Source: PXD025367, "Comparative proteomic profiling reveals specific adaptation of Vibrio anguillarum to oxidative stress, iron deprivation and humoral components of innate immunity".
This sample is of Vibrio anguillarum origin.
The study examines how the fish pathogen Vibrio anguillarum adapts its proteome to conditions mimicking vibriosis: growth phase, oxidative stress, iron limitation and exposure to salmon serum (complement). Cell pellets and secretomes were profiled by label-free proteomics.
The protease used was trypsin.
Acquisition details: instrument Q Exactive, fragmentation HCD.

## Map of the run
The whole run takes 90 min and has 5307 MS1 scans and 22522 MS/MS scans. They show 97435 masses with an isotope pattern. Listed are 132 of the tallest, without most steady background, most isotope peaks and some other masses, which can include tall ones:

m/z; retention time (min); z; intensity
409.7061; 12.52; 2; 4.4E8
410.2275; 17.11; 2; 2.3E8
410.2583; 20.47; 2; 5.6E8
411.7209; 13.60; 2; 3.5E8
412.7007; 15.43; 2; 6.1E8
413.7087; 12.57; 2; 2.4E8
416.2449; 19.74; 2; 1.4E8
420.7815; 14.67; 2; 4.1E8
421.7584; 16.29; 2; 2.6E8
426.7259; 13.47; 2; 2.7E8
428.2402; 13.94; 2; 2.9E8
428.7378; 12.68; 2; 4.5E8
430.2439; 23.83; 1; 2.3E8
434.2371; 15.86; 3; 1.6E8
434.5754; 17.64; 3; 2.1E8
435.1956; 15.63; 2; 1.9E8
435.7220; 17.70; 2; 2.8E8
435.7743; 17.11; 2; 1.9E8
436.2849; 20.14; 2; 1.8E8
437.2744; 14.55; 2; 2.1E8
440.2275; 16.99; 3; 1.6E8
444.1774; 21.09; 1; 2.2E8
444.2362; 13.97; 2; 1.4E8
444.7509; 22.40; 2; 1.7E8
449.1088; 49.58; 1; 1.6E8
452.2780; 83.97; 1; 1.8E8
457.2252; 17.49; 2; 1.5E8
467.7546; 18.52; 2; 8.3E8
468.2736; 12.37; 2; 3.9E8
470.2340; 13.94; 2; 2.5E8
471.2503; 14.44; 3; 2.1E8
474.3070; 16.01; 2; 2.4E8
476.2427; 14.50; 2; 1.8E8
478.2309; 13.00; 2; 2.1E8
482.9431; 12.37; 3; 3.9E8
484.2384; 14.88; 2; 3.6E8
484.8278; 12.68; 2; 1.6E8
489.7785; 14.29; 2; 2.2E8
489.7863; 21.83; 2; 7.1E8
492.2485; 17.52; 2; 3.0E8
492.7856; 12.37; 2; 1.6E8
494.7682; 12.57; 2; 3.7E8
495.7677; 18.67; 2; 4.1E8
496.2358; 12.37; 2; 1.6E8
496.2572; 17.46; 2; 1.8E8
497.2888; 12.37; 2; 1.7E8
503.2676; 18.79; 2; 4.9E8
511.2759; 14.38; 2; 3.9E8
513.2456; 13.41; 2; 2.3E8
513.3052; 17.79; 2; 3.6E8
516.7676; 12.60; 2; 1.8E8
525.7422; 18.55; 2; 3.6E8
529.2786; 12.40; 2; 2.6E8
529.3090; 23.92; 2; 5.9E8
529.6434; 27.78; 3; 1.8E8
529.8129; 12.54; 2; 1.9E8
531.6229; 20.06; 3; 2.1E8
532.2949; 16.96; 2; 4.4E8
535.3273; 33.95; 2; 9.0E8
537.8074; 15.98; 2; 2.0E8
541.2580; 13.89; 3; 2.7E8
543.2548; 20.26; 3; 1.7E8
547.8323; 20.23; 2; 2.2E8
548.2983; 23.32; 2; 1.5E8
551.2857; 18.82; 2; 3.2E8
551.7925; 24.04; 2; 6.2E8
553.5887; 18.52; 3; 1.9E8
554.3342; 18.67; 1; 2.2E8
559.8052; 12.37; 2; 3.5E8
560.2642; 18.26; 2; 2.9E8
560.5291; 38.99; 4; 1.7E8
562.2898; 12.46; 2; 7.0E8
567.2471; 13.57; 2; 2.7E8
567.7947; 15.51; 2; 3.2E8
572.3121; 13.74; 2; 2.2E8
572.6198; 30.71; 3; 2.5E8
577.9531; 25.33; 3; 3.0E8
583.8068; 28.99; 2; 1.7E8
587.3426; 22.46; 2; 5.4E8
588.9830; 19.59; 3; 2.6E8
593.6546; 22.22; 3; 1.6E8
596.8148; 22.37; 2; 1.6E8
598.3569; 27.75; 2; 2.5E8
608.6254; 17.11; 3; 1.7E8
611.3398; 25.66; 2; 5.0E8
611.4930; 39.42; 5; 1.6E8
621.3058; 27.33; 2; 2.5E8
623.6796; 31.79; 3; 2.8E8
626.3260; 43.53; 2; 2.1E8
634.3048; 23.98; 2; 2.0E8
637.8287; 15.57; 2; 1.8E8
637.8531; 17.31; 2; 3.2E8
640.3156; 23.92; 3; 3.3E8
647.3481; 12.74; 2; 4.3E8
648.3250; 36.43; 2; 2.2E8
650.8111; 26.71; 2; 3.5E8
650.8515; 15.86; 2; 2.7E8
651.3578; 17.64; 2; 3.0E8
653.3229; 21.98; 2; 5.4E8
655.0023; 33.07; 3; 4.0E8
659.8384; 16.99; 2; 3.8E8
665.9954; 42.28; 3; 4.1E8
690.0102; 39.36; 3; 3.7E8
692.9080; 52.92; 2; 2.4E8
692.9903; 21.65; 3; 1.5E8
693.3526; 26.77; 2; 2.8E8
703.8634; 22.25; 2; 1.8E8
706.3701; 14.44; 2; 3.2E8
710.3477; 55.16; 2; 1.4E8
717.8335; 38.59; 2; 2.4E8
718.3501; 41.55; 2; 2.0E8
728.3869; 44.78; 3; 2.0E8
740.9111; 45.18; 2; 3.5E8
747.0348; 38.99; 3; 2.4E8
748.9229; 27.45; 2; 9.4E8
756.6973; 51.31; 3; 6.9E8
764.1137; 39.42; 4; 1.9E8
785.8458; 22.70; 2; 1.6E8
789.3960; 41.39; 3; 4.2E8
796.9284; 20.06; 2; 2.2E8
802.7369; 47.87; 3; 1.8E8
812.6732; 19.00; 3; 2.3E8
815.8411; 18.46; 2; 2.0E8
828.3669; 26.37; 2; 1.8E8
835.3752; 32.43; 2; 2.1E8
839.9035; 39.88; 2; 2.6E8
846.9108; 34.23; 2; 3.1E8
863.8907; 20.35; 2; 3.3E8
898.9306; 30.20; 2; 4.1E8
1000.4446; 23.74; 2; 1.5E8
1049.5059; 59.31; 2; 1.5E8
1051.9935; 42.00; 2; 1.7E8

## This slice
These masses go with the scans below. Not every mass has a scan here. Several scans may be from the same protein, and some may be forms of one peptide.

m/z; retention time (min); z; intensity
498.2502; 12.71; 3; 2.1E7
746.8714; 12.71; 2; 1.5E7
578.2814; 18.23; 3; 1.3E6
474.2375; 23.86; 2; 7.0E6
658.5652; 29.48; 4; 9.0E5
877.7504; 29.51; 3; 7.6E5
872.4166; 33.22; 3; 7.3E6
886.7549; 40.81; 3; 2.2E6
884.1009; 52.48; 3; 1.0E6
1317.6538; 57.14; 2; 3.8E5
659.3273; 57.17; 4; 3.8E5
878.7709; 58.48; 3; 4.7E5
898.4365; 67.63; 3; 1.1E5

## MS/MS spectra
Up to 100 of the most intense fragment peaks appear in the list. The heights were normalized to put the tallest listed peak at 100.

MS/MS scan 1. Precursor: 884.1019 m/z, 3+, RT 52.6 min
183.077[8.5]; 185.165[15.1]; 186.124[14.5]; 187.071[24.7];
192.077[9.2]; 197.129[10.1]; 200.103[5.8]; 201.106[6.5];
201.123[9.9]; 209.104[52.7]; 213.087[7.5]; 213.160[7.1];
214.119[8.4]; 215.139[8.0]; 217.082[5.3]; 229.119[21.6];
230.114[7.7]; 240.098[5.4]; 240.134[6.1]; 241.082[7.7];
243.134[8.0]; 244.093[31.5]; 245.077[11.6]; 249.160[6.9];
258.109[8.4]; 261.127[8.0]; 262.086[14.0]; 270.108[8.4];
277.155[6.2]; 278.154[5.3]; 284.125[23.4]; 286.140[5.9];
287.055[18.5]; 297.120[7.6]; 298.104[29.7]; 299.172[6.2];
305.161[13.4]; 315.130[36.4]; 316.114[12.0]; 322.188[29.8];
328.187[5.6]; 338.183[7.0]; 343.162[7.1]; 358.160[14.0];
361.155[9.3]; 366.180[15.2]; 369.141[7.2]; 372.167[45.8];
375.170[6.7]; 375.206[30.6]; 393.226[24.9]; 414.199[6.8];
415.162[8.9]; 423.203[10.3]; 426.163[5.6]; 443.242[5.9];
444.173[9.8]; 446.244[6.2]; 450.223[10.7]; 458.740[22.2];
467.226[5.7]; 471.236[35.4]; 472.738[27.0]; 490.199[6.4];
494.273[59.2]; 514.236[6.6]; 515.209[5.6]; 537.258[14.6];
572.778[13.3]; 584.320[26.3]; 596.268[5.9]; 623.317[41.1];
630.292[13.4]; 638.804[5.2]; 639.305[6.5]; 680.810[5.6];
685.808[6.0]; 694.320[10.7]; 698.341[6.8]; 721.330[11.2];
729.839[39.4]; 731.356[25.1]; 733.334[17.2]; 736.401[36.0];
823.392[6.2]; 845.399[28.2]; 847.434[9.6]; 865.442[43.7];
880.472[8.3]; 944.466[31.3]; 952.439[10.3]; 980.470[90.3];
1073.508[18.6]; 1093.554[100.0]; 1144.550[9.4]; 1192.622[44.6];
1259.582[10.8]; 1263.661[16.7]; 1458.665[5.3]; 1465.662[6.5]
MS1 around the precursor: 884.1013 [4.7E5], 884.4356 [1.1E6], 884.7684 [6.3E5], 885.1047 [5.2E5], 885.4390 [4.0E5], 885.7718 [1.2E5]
Fragment matches: 1093.554 is y9; 980.470 is y8; 494.273 is y4; 209.104 is b2; 372.167 is b3; 1192.622 is y10; 865.442 is y7; 623.317 is y5; 729.839 is b13^2+; 315.130 is ADQ internal; 736.401 is y6; 471.236 is b4; 244.093 is DQ internal; 944.466 is b8; 322.188 is y2; 298.104 is EAD-18 internal; 845.399 is b7; 472.738 is b8^2+; 584.320 is b5; 731.356 is b6; 393.226 is y3; 187.071 is AD internal; 229.119 is VE internal; 1073.508 is b9; 1263.661 is y11; 366.180 is b6^2+; 185.165 is VL-28 internal; 537.258 is b9^2+; 186.124 is NV-28 internal; 262.086 is M[Oxidation]N internal; 358.160 is IDE internal; 305.161 is y2-17; 630.292 is b11^2+; 572.778 is b10^2+; 316.114 is EAD internal; 245.077 is DE internal; 721.330 is b13-17^2+; 1259.582 is b11; 694.320 is b12^2+; 423.203 is b7^2+; 201.123 is VE-28 internal; 444.173 is EADQ internal; 847.434 is y7-18; 1144.550 is b10; 361.155 is M[Oxidation]NV internal; 214.119 is NV internal; 880.472 is b8-64; 215.139 is EL-28 internal; 261.127 is LM[Oxidation] internal; 243.134 is EL internal; 343.162 is NVE internal; 213.160 is VL internal; 414.199 is b7-18^2+; 375.170 is LM[Oxidation]N internal; 490.199 is M[Oxidation]NVE internal; 299.172 is QAV internal; 685.808 is b12-17^2+; 443.242 is a4; 200.103 is QA internal; 328.187 is VID internal; 1458.665 is b13; 217.082 is DE-28 internal
Assignment: AHYVLM[Oxidation]NVEADQAVIDELETAFR
Reliability: almost certain, 99%
Source protein: Small ribosomal subunit protein bS6 (rpsF, A0A191W130)

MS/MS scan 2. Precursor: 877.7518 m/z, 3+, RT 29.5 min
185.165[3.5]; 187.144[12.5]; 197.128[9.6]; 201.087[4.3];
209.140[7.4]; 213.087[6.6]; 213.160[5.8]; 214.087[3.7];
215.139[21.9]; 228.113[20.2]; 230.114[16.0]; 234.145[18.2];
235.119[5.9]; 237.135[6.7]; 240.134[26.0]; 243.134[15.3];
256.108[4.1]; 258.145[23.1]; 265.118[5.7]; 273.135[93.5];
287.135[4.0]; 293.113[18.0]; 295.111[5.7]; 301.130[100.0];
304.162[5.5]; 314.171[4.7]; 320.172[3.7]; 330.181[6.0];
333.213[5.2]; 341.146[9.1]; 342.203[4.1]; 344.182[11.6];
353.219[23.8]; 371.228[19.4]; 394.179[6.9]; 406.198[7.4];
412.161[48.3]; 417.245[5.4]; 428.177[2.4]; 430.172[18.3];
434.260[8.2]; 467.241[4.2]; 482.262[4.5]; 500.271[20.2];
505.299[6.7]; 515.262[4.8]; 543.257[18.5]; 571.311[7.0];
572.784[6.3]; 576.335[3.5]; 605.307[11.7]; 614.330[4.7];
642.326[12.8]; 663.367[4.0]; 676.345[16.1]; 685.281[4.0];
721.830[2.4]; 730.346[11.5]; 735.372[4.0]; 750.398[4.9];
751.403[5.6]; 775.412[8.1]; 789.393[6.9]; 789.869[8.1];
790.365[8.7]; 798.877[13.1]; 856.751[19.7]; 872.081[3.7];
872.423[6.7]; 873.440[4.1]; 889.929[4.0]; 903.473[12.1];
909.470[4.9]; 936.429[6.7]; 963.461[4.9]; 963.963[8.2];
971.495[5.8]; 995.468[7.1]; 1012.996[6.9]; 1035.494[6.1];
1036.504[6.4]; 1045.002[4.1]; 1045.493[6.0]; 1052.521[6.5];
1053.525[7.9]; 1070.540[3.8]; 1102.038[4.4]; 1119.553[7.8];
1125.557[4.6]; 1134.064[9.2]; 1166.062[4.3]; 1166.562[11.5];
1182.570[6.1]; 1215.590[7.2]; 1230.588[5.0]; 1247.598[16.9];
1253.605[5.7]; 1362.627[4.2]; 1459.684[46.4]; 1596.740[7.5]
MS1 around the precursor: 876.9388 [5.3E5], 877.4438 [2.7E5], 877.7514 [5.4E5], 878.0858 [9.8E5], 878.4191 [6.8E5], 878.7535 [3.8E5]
Fragment matches: 301.130 is b2; 273.135 is a2; 412.161 is b3-18; 1459.684 is y13; 215.139 is EI-28 internal; 543.257 is b4; 430.172 is b3; 293.113 is YE internal; 1247.598 is y11; 676.345 is y6; 243.134 is EI internal; 798.877 is y14^2+; 642.326 is b5; 903.473 is y8; 605.307 is y5; 1166.562 is y20^2+ 13C; 730.346 is y13^2+; 1134.064 is y20-64^2+; 341.146 is PDQ internal; 790.365 is y14-17^2+; 963.963 is y17-64^2+ 13C; 775.412 is y7; 789.869 is y14-18^2+; 1119.553 is y10; 1596.740 is y14; 406.198 is YEI internal; 209.140 is VH-28 internal; 995.468 is y17^2+; 394.179 is VFM[Oxidation] internal; 1012.996 is y18-64^2+; 789.393 is b6; 237.135 is VH internal; 936.429 is b7; 213.087 is PD internal; 1036.504 is b8 13C; 1035.494 is b8; 235.119 is HP internal; 971.495 is b8-64; 213.160 is IV internal; 265.118 is YE-28 internal; 295.111 is FM[Oxidation] internal; 304.162 is y2; 417.245 is y3; 1230.588 is y11-17; 963.461 is y17-64^2+; 515.262 is a4; 614.330 is a5; 1166.062 is y20^2+; 1362.627 is y12; 342.203 is EIV internal; 1045.002 is y18^2+; 287.135 is y2-17; 685.281 is PDQSEQ internal; 872.081 is precursor-17^3+; 185.165 is IV-28 internal; 721.830 is y13-17^2+; 428.177 is PDQS internal
Assignment: HYEIVFM[Oxidation]VHPDQSEQVAGMIER
Reliability: almost certain, 99%
Source protein: Small ribosomal subunit protein bS6 (rpsF, A0A191W130)

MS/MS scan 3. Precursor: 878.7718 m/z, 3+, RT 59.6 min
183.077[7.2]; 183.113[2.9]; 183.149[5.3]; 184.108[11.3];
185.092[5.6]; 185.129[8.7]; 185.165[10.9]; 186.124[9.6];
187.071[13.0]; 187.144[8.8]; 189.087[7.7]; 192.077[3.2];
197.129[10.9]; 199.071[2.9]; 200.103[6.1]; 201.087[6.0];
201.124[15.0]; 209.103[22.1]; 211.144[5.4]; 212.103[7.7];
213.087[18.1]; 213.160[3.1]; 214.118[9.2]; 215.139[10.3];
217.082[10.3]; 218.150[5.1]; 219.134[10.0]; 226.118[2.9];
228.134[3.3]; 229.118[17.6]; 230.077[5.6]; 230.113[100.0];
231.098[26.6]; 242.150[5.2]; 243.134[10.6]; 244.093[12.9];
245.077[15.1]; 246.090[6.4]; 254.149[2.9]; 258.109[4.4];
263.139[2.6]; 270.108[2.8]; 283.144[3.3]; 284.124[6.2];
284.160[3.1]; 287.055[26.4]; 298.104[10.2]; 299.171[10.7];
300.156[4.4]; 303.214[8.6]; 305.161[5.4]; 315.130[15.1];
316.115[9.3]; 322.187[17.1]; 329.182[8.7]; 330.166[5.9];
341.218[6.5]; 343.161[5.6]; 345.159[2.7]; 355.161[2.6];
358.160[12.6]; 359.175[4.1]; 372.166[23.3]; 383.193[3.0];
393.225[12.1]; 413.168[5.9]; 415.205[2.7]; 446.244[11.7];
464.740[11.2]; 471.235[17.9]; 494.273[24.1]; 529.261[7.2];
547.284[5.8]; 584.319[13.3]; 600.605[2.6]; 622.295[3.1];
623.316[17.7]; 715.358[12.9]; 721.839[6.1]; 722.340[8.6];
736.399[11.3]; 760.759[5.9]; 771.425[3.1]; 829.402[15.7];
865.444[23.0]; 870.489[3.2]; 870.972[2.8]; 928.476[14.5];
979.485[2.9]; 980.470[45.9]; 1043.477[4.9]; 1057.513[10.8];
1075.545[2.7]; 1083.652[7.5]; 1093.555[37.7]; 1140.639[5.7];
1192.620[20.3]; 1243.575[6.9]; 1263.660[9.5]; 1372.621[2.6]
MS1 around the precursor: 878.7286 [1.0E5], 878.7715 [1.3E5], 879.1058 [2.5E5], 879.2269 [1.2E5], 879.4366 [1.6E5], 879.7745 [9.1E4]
Compared with scan 1, this peptide measures about 15.99 Da lighter. The peaks in common include that scan's y4, y5, y6, y7, y8, y9, y10 and y11. Moved by the same mass, divided by the ion's charge: that scan's b6 to 715.358, b7 to 829.402, b7^2+ to 415.205, b8 to 928.476, b8^2+ to 464.740.
Fragment matches: 980.470 is y8; 1093.555 is y9; 494.273 is y4; 372.166 is b3; 865.444 is y7; 209.103 is b2; 1192.620 is y10; 471.235 is b4; 623.316 is y5; 322.187 is y2; 829.402 is b7; 315.130 is ADQ internal; 928.476 is b8; 584.319 is b5; 715.358 is b6; 358.160 is IDE internal; 393.225 is y3; 736.399 is y6; 464.740 is b8^2+; 1057.513 is b9; 299.171 is QAV internal; 298.104 is EAD-18 internal; 1263.660 is y11; 316.115 is EAD internal; 722.340 is b13^2+ 13C; 529.261 is b9^2+; 1243.575 is b11; 721.839 is b13^2+; 547.284 is y9^2+; 343.161 is NVE internal; 305.161 is y2-17; 300.156 is VEA internal; 359.175 is LMN internal; 622.295 is b11^2+; 415.205 is b7^2+; 1075.545 is y9-18; 345.159 is MNV internal
Assignment: AHYVLMNVEADQAVIDELETAFR
Reliability: almost certain, 99%
Source protein: Small ribosomal subunit protein bS6 (rpsF, A0A191W130)

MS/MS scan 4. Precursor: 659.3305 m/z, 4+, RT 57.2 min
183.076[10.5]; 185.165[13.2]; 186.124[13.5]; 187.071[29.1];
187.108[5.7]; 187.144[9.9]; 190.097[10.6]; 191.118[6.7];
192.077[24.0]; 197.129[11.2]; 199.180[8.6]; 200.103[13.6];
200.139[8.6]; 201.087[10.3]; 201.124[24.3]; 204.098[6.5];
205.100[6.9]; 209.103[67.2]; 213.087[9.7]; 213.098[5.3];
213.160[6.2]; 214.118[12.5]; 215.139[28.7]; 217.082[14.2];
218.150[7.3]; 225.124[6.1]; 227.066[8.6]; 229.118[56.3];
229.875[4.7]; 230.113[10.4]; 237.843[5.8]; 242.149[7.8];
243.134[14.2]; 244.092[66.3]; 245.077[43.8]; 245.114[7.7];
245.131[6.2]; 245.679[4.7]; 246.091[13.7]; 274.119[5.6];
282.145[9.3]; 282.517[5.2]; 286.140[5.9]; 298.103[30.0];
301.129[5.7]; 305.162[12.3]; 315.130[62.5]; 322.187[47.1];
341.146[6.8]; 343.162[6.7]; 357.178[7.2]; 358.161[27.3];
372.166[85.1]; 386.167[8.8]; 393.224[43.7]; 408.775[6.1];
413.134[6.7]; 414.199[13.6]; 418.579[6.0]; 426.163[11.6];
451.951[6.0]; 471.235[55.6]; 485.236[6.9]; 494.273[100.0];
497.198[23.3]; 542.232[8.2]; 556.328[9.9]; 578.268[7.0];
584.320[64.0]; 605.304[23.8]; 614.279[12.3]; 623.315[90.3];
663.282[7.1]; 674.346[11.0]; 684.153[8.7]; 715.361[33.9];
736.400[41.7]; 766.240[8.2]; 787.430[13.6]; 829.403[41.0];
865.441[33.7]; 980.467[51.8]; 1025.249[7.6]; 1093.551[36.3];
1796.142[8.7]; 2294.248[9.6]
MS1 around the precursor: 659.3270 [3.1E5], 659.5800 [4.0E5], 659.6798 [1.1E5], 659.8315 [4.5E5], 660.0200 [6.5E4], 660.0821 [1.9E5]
The same neutral mass as scan 3, at another charge, but 2 min earlier. Recurring here: scan 3's y2, y3, y4, y5, y6, y7, y8 and y9.
Fragment matches: 494.273 is y4; 623.315 is y5; 372.166 is b3; 209.103 is b2; 244.092 is DQ internal; 584.320 is b5; 315.130 is ADQ internal; 229.118 is VE internal; 471.235 is b4; 980.467 is y8; 322.187 is y2; 245.077 is DE internal; 393.224 is y3; 736.400 is y6; 829.403 is b7; 1093.551 is y9; 715.361 is b6; 865.441 is y7; 187.071 is AD internal; 215.139 is EL-28 internal; 358.161 is IDE internal; 201.124 is VE-28 internal; 605.304 is y5-18; 243.134 is EL internal; 217.082 is DE-28 internal; 246.091 is MN internal; 414.199 is NVEA internal; 200.103 is QA internal; 186.124 is NV-28 internal; 185.165 is VL-28 internal; 214.118 is NV internal; 305.162 is y2-17; 183.076 is EA-18 internal; 201.087 is EA internal; 556.328 is a5; 386.167 is ADQA internal; 227.066 is DE-18 internal; 343.162 is NVE internal; 245.131 is LM internal; 213.160 is VL internal; 225.124 is EL-18 internal; 301.129 is HY internal
Assignment: AHYVLMNVEADQAVIDELETAFR
Reliability: almost certain, 99%
Source protein: Small ribosomal subunit protein bS6 (rpsF, A0A191W130)

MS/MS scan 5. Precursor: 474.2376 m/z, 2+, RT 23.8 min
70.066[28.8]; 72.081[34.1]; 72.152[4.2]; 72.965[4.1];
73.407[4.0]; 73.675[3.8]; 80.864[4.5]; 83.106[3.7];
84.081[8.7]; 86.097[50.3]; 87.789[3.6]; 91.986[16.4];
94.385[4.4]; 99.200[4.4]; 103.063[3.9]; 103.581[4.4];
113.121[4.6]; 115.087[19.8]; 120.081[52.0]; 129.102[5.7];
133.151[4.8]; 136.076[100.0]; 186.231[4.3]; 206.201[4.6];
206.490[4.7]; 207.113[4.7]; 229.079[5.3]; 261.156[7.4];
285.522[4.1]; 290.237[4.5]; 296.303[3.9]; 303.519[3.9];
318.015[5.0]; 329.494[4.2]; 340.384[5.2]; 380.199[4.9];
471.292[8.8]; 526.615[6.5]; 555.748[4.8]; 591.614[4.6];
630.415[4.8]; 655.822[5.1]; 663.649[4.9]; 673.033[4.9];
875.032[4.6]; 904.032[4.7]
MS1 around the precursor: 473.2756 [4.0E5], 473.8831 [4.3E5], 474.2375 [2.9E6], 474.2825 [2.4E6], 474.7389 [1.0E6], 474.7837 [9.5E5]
Fragment matches: -
Assignment: not identified

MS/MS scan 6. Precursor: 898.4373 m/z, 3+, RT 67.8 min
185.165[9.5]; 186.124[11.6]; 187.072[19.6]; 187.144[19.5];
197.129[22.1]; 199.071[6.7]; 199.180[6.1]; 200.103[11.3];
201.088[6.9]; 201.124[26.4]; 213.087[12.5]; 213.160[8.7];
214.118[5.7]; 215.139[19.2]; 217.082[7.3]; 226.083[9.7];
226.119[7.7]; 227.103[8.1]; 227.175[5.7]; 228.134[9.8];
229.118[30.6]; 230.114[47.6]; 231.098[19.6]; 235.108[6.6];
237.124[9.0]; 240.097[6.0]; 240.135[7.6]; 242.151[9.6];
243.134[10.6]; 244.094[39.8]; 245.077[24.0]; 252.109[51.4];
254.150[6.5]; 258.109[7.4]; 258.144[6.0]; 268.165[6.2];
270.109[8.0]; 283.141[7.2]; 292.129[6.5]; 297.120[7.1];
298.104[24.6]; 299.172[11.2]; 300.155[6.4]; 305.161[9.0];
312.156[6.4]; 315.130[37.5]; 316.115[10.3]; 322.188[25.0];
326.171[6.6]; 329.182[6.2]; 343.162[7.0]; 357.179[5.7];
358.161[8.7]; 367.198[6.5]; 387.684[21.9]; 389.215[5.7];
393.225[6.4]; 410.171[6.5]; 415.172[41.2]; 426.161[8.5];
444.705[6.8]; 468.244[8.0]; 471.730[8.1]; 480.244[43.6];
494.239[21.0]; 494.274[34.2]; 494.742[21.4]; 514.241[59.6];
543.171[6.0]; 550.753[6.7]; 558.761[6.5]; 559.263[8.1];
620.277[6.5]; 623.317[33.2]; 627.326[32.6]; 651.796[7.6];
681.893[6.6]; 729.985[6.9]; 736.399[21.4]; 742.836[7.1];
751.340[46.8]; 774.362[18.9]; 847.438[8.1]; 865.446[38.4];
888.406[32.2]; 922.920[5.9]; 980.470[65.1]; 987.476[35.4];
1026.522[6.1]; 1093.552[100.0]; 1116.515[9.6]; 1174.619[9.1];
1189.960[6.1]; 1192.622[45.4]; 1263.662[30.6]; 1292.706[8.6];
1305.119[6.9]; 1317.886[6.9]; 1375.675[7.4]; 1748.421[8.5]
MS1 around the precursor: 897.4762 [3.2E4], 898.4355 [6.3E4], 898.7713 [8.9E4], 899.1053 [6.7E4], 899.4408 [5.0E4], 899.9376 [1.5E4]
Compared with scan 1, this peptide measures about 43.01 Da heavier. Recurring here: scan 1's y4, y5, y6, y7, y8, y9, y10 and y11. Shifted by that mass: that scan's b2 to 252.109, b3 to 415.172, b4 to 514.241, b5 to 627.326, b6 to 774.362.
Fragment matches: 1093.552 is y9; 980.470 is y8; 514.241 is b4; 252.109 is b2; 751.340 is b13^2+; 1192.622 is y10; 415.172 is b3; 244.094 is DQ internal; 865.446 is y7; 315.130 is ADQ internal; 987.476 is b8; 494.274 is y4; 623.317 is y5; 627.326 is b5; 888.406 is b7; 229.118 is VE internal; 1263.662 is y11; 201.124 is VE-28 internal; 322.188 is y2; 298.104 is EAD-18 internal; 245.077 is DE internal; 387.684 is b6^2+; 736.399 is y6; 494.742 is b8^2+ 13C; 494.239 is b8^2+; 231.098 is ET internal; 187.072 is AD internal; 215.139 is EL-28 internal; 774.362 is b6; 213.087 is ET-18 internal; 186.124 is NV-28 internal; 200.103 is QA internal; 299.172 is QAV internal; 243.134 is EL internal; 316.115 is EAD internal; 1116.515 is b9; 185.165 is VL-28 internal; 1174.619 is y10-18; 305.161 is y2-17; 358.161 is IDE internal; 213.160 is VL internal; 847.438 is y7-18; 559.263 is b9^2+ 13C; 651.796 is b11^2+; 217.082 is DE-28 internal; 742.836 is b13-17^2+; 343.162 is NVE internal; 201.088 is EA internal; 444.705 is b7^2+; 558.761 is b9^2+; 393.225 is y3; 300.155 is VEA internal; 214.118 is NV internal
Assignment: [Carbamyl]-AHYVLM[Oxidation]NVEADQAVIDELETAFR
Reliability: highly likely, 90%
Source protein: Small ribosomal subunit protein bS6 (rpsF, A0A191W130)

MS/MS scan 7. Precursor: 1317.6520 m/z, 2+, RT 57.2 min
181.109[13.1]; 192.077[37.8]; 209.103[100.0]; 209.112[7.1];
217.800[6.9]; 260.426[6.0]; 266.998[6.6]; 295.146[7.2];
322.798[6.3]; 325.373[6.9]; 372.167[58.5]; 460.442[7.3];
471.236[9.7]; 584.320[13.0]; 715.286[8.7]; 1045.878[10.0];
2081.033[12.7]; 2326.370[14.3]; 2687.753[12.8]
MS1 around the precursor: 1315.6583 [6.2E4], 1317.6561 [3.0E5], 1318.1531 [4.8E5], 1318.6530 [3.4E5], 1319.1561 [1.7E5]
The same neutral mass as scan 4, at another charge and at about the same time. Shared peaks include scan 4's b2, b3, b4 and b5.
Fragment matches: 209.103 is b2; 372.167 is b3; 181.109 is a2; 584.320 is b5; 471.236 is b4
Assignment: AHYVLMNVEADQAVIDELETAFR
Reliability: about even, 60%
Source protein: Small ribosomal subunit protein bS6 (rpsF, A0A191W130), if the peptide is right

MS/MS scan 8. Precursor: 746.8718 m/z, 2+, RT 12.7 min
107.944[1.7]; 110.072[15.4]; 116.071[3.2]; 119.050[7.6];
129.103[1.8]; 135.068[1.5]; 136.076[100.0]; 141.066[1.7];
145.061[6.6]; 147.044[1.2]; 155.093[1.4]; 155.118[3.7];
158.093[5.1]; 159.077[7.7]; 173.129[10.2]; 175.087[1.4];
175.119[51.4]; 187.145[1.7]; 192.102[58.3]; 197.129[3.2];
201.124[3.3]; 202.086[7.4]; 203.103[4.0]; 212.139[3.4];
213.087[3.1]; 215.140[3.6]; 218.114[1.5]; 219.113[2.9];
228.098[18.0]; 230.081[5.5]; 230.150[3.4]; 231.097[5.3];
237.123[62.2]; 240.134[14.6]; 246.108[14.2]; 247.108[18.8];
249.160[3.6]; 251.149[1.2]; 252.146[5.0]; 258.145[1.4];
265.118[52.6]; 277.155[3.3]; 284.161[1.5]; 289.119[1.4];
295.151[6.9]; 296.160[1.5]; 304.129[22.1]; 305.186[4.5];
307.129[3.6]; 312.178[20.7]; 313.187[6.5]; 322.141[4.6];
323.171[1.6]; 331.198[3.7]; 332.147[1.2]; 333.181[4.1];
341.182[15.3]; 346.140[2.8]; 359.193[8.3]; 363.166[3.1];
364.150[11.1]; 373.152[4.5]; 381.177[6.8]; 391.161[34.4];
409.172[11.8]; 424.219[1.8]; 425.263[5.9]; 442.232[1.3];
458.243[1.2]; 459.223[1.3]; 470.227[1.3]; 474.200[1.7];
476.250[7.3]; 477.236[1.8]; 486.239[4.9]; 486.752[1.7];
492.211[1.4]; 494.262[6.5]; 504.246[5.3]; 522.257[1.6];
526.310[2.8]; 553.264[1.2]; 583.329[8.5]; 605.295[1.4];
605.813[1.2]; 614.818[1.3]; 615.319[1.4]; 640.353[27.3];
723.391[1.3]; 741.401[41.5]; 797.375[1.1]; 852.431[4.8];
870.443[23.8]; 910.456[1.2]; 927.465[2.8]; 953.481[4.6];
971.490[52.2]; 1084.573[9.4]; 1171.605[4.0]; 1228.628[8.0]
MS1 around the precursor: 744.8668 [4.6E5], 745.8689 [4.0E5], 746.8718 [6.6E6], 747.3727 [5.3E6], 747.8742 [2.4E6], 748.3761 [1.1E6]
Fragment matches: 136.076 is imm Y; 237.123 is a2; 265.118 is b2; 971.490 is y9; 175.119 is y1; 741.401 is y7; 391.161 is b4-18; 640.353 is y6; 870.443 is y8; 304.129 is b3-18; 312.178 is y2; 247.108 is b2-18; 228.098 is TGS-18 internal; 110.072 is imm H; 240.134 is GSI-18 internal; 246.108 is TGS internal; 409.172 is b4; 173.129 is SI-28 internal; 1084.573 is y10; 583.329 is y5; 359.193 is TGSI internal; 1228.628 is y12; 159.077 is TG internal; 295.151 is y2-17; 381.177 is a4; 145.061 is GS internal; 494.262 is a5; 425.263 is y3; 231.097 is TE internal; 504.246 is b5-18; 158.093 is y1-17; 852.431 is y8-18; 322.141 is b3; 953.481 is y9-18; 203.103 is TE-28 internal; 1171.605 is y11; 215.140 is IT internal; 201.124 is SI internal; 197.129 is IT-18 internal; 213.087 is TE-18 internal; 526.310 is y4; 141.066 is TG-18 internal; 187.145 is IT-28 internal; 522.257 is b5; 605.295 is b6-18; 615.319 is y12^2+ 13C; 258.145 is GSI internal; 723.391 is y7-18; 614.818 is y12^2+; 332.147 is TET internal; 605.813 is y12-18^2+; 251.149 is IH internal
Assignment: YTGSITETGGTIHR
Reliability: almost certain, 99%
Source protein: Small ribosomal subunit protein bS6 (rpsF, A0A191W130)

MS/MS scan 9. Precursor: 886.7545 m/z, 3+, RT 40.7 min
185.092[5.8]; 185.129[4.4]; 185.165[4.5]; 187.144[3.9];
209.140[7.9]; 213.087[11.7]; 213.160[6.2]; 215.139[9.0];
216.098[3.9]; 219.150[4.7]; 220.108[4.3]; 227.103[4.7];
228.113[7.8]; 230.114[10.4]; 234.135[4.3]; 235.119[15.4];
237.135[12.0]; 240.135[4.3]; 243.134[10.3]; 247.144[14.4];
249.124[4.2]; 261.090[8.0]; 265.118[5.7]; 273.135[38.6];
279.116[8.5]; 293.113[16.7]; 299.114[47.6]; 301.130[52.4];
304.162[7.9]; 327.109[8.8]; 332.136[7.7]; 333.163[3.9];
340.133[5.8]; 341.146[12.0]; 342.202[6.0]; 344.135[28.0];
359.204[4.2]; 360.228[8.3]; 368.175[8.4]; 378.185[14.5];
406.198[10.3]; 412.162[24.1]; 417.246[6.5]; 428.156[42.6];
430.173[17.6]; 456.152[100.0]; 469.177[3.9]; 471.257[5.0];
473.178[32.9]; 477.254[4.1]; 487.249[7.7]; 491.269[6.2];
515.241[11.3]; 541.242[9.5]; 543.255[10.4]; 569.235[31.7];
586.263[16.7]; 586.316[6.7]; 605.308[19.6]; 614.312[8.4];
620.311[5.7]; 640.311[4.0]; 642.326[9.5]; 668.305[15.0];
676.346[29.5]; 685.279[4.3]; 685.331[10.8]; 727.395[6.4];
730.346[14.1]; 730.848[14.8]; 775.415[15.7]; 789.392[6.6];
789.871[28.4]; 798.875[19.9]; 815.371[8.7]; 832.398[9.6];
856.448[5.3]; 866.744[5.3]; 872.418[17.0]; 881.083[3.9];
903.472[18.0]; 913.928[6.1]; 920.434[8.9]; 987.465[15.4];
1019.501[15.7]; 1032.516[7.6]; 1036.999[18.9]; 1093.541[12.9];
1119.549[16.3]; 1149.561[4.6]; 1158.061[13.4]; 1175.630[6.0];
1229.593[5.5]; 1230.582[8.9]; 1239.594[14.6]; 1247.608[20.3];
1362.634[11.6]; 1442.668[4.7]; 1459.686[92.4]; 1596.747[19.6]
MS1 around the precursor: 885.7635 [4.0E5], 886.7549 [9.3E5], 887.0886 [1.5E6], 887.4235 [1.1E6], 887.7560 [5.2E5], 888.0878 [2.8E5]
Against scan 2, this peptide measures about 27.01 Da heavier. Shared peaks include scan 2's y8, y10, y11, y12, y13, y13^2+, y14 and y14^2+.
Fragment matches: 1459.686 is y13; 473.178 is b3; 676.346 is y6; 789.871 is y14-18^2+; 344.135 is b2; 1247.608 is y11; 798.875 is y14^2+; 1596.747 is y14; 605.308 is y5; 1036.999 is y18^2+; 903.472 is y8; 586.263 is b4; 1119.549 is y10; 775.415 is y7; 987.465 is y17^2+; 730.848 is y13^2+ 13C; 1239.594 is y21^2+; 378.185 is VFM internal; 730.346 is y13^2+; 1158.061 is y20^2+; 1093.541 is y19^2+; 341.146 is PDQ internal; 1362.634 is y12; 515.241 is FMVH internal; 685.331 is b5; 406.198 is YEI internal; 832.398 is b6; 1230.582 is y11-17; 368.175 is MVH internal; 360.228 is IVF internal; 304.162 is y2; 1032.516 is y9; 417.246 is y3; 491.269 is IVFM internal; 913.928 is y16^2+; 342.202 is EIV internal; 1229.593 is y11-18; 1442.668 is y13-17; 685.279 is PDQSEQ internal; 477.254 is VFMV internal; 881.083 is precursor-17^3+
Assignment: [Carbamyl]-HYEIVFMVHPDQSEQVAGMIER
Reliability: more likely than not, 80%
Source protein: Small ribosomal subunit protein bS6 (rpsF, A0A191W130), if the peptide is right

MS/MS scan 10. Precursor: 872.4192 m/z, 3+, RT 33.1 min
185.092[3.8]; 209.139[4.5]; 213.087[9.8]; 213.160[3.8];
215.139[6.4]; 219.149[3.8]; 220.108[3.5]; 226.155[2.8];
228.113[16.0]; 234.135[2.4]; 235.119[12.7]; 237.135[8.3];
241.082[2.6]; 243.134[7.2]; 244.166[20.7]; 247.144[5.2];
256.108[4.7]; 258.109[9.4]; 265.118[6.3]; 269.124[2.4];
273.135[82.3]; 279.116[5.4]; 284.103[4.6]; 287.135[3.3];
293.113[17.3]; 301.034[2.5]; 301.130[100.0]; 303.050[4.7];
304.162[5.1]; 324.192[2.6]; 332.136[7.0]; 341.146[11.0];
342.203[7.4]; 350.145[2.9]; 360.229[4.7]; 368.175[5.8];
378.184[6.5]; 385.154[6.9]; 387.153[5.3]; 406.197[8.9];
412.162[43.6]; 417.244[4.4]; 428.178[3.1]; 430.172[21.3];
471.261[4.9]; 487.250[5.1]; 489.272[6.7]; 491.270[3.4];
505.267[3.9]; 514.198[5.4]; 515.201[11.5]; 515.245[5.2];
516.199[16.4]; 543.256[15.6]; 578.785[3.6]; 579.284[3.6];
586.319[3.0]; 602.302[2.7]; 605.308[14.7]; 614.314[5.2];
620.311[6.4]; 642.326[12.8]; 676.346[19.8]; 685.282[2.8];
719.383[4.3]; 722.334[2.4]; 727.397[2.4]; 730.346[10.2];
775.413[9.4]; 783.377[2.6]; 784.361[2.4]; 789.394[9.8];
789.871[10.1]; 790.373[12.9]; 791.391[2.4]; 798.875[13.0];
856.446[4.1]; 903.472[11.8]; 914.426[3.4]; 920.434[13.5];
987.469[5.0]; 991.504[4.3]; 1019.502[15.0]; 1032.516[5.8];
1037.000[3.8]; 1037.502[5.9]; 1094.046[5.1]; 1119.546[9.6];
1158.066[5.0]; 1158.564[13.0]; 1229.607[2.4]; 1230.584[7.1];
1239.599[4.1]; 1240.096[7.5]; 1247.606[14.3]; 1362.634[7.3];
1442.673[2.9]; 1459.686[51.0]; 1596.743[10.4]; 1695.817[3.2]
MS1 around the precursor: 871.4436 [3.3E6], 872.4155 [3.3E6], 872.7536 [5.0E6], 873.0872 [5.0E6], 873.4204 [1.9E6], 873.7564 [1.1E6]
Compared with scan 2, the neutral mass is about 16.00 Da lighter. Shared peaks include scan 2's y8, y10, y11, y12, y13, y13^2+, y14 and y14^2+. Shifted by that mass, divided by the ion's charge: scan 2's b7 to 920.434, b8 to 1019.502, y17^2+ to 987.469, y18^2+ to 1037.000, y20^2+ to 1158.066.
Fragment matches: 301.130 is b2; 273.135 is a2; 1459.686 is y13; 412.162 is b3-18; 430.172 is b3; 676.346 is y6; 293.113 is YE internal; 543.256 is b4; 1019.502 is b8; 605.308 is y5; 1247.606 is y11; 920.434 is b7; 798.875 is y14^2+; 1158.564 is y20^2+ 13C; 790.373 is y14-18^2+ 13C; 642.326 is b5; 235.119 is HP internal; 903.472 is y8; 341.146 is PDQ internal; 1596.743 is y14; 730.346 is y13^2+; 789.871 is y14-18^2+; 213.087 is PD internal; 789.394 is b6; 1119.546 is y10; 775.413 is y7; 258.109 is EQ internal; 406.197 is YEI internal; 237.135 is VH internal; 1240.096 is y21^2+ 13C; 342.203 is EIV internal; 1362.634 is y12; 243.134 is EI internal; 1230.584 is y11-17; 489.272 is EIVF internal; 378.184 is VFM internal; 215.139 is EI-28 internal; 265.118 is YE-28 internal; 1037.502 is y18^2+ 13C; 1032.516 is y9; 368.175 is MVH internal; 279.116 is FM internal; 247.144 is VF internal; 515.245 is FMVH internal; 304.162 is y2; 987.469 is y17^2+; 1158.066 is y20^2+; 360.229 is IVF internal; 209.139 is VH-28 internal; 417.244 is y3; 991.504 is a8; 1239.599 is y21^2+; 505.267 is YEIV internal; 185.092 is PD-28 internal; 219.149 is VF-28 internal; 1037.000 is y18^2+; 213.160 is IV internal; 579.284 is b9^2+ 13C; 578.785 is b9^2+; 491.270 is IVFM internal; 287.135 is y2-17; 1695.817 is y15; 428.178 is PDQS internal; 350.145 is HPD internal; 685.282 is PDQSEQ internal; 324.192 is EIV-18 internal; 1229.607 is y11-18
Assignment: HYEIVFMVHPDQSEQVAGMIER
Reliability: almost certain, 99%
Source protein: Small ribosomal subunit protein bS6 (rpsF, A0A191W130)

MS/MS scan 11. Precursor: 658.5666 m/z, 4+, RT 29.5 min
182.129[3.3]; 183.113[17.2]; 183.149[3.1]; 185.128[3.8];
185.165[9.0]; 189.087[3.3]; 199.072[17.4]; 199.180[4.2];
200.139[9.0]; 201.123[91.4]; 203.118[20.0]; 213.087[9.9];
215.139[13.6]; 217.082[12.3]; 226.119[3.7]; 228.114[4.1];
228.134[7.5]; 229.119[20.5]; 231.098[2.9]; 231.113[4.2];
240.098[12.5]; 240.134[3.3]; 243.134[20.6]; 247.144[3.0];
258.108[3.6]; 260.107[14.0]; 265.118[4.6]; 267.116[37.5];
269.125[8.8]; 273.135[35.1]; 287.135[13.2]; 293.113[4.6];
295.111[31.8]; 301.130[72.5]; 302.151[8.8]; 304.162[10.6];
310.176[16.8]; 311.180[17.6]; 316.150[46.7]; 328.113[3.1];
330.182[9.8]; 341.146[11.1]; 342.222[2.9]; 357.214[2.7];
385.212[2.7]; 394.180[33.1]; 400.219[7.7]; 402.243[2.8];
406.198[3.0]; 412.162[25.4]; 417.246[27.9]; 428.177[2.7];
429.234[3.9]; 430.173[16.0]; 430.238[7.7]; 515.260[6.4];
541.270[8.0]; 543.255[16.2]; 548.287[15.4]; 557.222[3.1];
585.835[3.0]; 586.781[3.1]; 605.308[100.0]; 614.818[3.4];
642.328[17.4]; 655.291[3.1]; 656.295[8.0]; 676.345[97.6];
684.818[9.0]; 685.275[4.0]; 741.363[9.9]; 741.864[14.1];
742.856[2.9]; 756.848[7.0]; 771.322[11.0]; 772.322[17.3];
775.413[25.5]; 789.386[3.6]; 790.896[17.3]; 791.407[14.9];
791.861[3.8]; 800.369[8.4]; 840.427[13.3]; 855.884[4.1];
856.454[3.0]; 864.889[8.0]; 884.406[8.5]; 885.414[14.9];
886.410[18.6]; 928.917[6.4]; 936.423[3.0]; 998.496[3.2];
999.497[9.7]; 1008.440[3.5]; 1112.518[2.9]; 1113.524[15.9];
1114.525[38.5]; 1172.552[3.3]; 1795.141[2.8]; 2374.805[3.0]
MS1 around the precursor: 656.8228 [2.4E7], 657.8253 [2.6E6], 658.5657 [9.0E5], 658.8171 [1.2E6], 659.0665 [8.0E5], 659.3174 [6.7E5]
The same neutral mass as scan 2, at another charge and at about the same time. Recurring here: that scan's b5, b6, b7, y2, y3, y5, y6 and y7.
Fragment matches: 605.308 is y5; 676.345 is y6; 301.130 is b2; 273.135 is a2; 394.180 is VFM[Oxidation] internal; 417.246 is y3; 775.413 is y7; 412.162 is b3-18; 642.328 is b5; 543.255 is b4; 430.173 is b3; 548.287 is y4; 260.107 is AGM internal; 287.135 is y2-17; 341.146 is PDQ internal; 304.162 is y2; 302.151 is GMI internal; 800.369 is b13^2+; 864.889 is b14^2+; 400.219 is y3-17; 228.134 is VAG internal; 756.848 is b12^2+; 515.260 is a4; 928.917 is b15^2+; 855.884 is b14-18^2+; 685.275 is PDQSEQ internal; 791.861 is b13-17^2+; 789.386 is b6; 1172.552 is b9; 586.781 is b9^2+; 557.222 is PDQSE internal; 936.423 is b7; 406.198 is YEI internal; 428.177 is PDQS internal
Assignment: HYEIVFM[Oxidation]VHPDQSEQVAGMIER
Reliability: almost certain, 99%
Source protein: Small ribosomal subunit protein bS6 (rpsF, A0A191W130)

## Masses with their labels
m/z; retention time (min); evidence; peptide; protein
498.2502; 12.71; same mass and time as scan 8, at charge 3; YTGSITETGGTIHR; rpsF
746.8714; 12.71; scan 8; YTGSITETGGTIHR; rpsF
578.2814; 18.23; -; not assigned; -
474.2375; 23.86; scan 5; not assigned; -
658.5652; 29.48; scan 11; HYEIVFM[Oxidation]VHPDQSEQVAGMIER; rpsF
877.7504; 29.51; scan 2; HYEIVFM[Oxidation]VHPDQSEQVAGMIER; rpsF
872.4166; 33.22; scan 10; HYEIVFMVHPDQSEQVAGMIER; rpsF
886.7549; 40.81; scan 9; [Carbamyl]-HYEIVFMVHPDQSEQVAGMIER (uncertain); rpsF, if the peptide is right
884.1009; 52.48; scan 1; AHYVLM[Oxidation]NVEADQAVIDELETAFR; rpsF
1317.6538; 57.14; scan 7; AHYVLMNVEADQAVIDELETAFR (uncertain); rpsF, if the peptide is right
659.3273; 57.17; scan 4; AHYVLMNVEADQAVIDELETAFR; rpsF
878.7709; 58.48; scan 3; AHYVLMNVEADQAVIDELETAFR; rpsF
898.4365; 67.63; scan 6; [Carbamyl]-AHYVLM[Oxidation]NVEADQAVIDELETAFR; rpsF

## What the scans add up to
- Scans 1, 2, 3, 4, 6, 8, 10 and 11: 3 peptides of Small ribosomal subunit protein bS6 (rpsF, A0A191W130). These scans cover residues 3-38 and 57-79 of its 122 residues. Scans 7 and 9 may belong here too.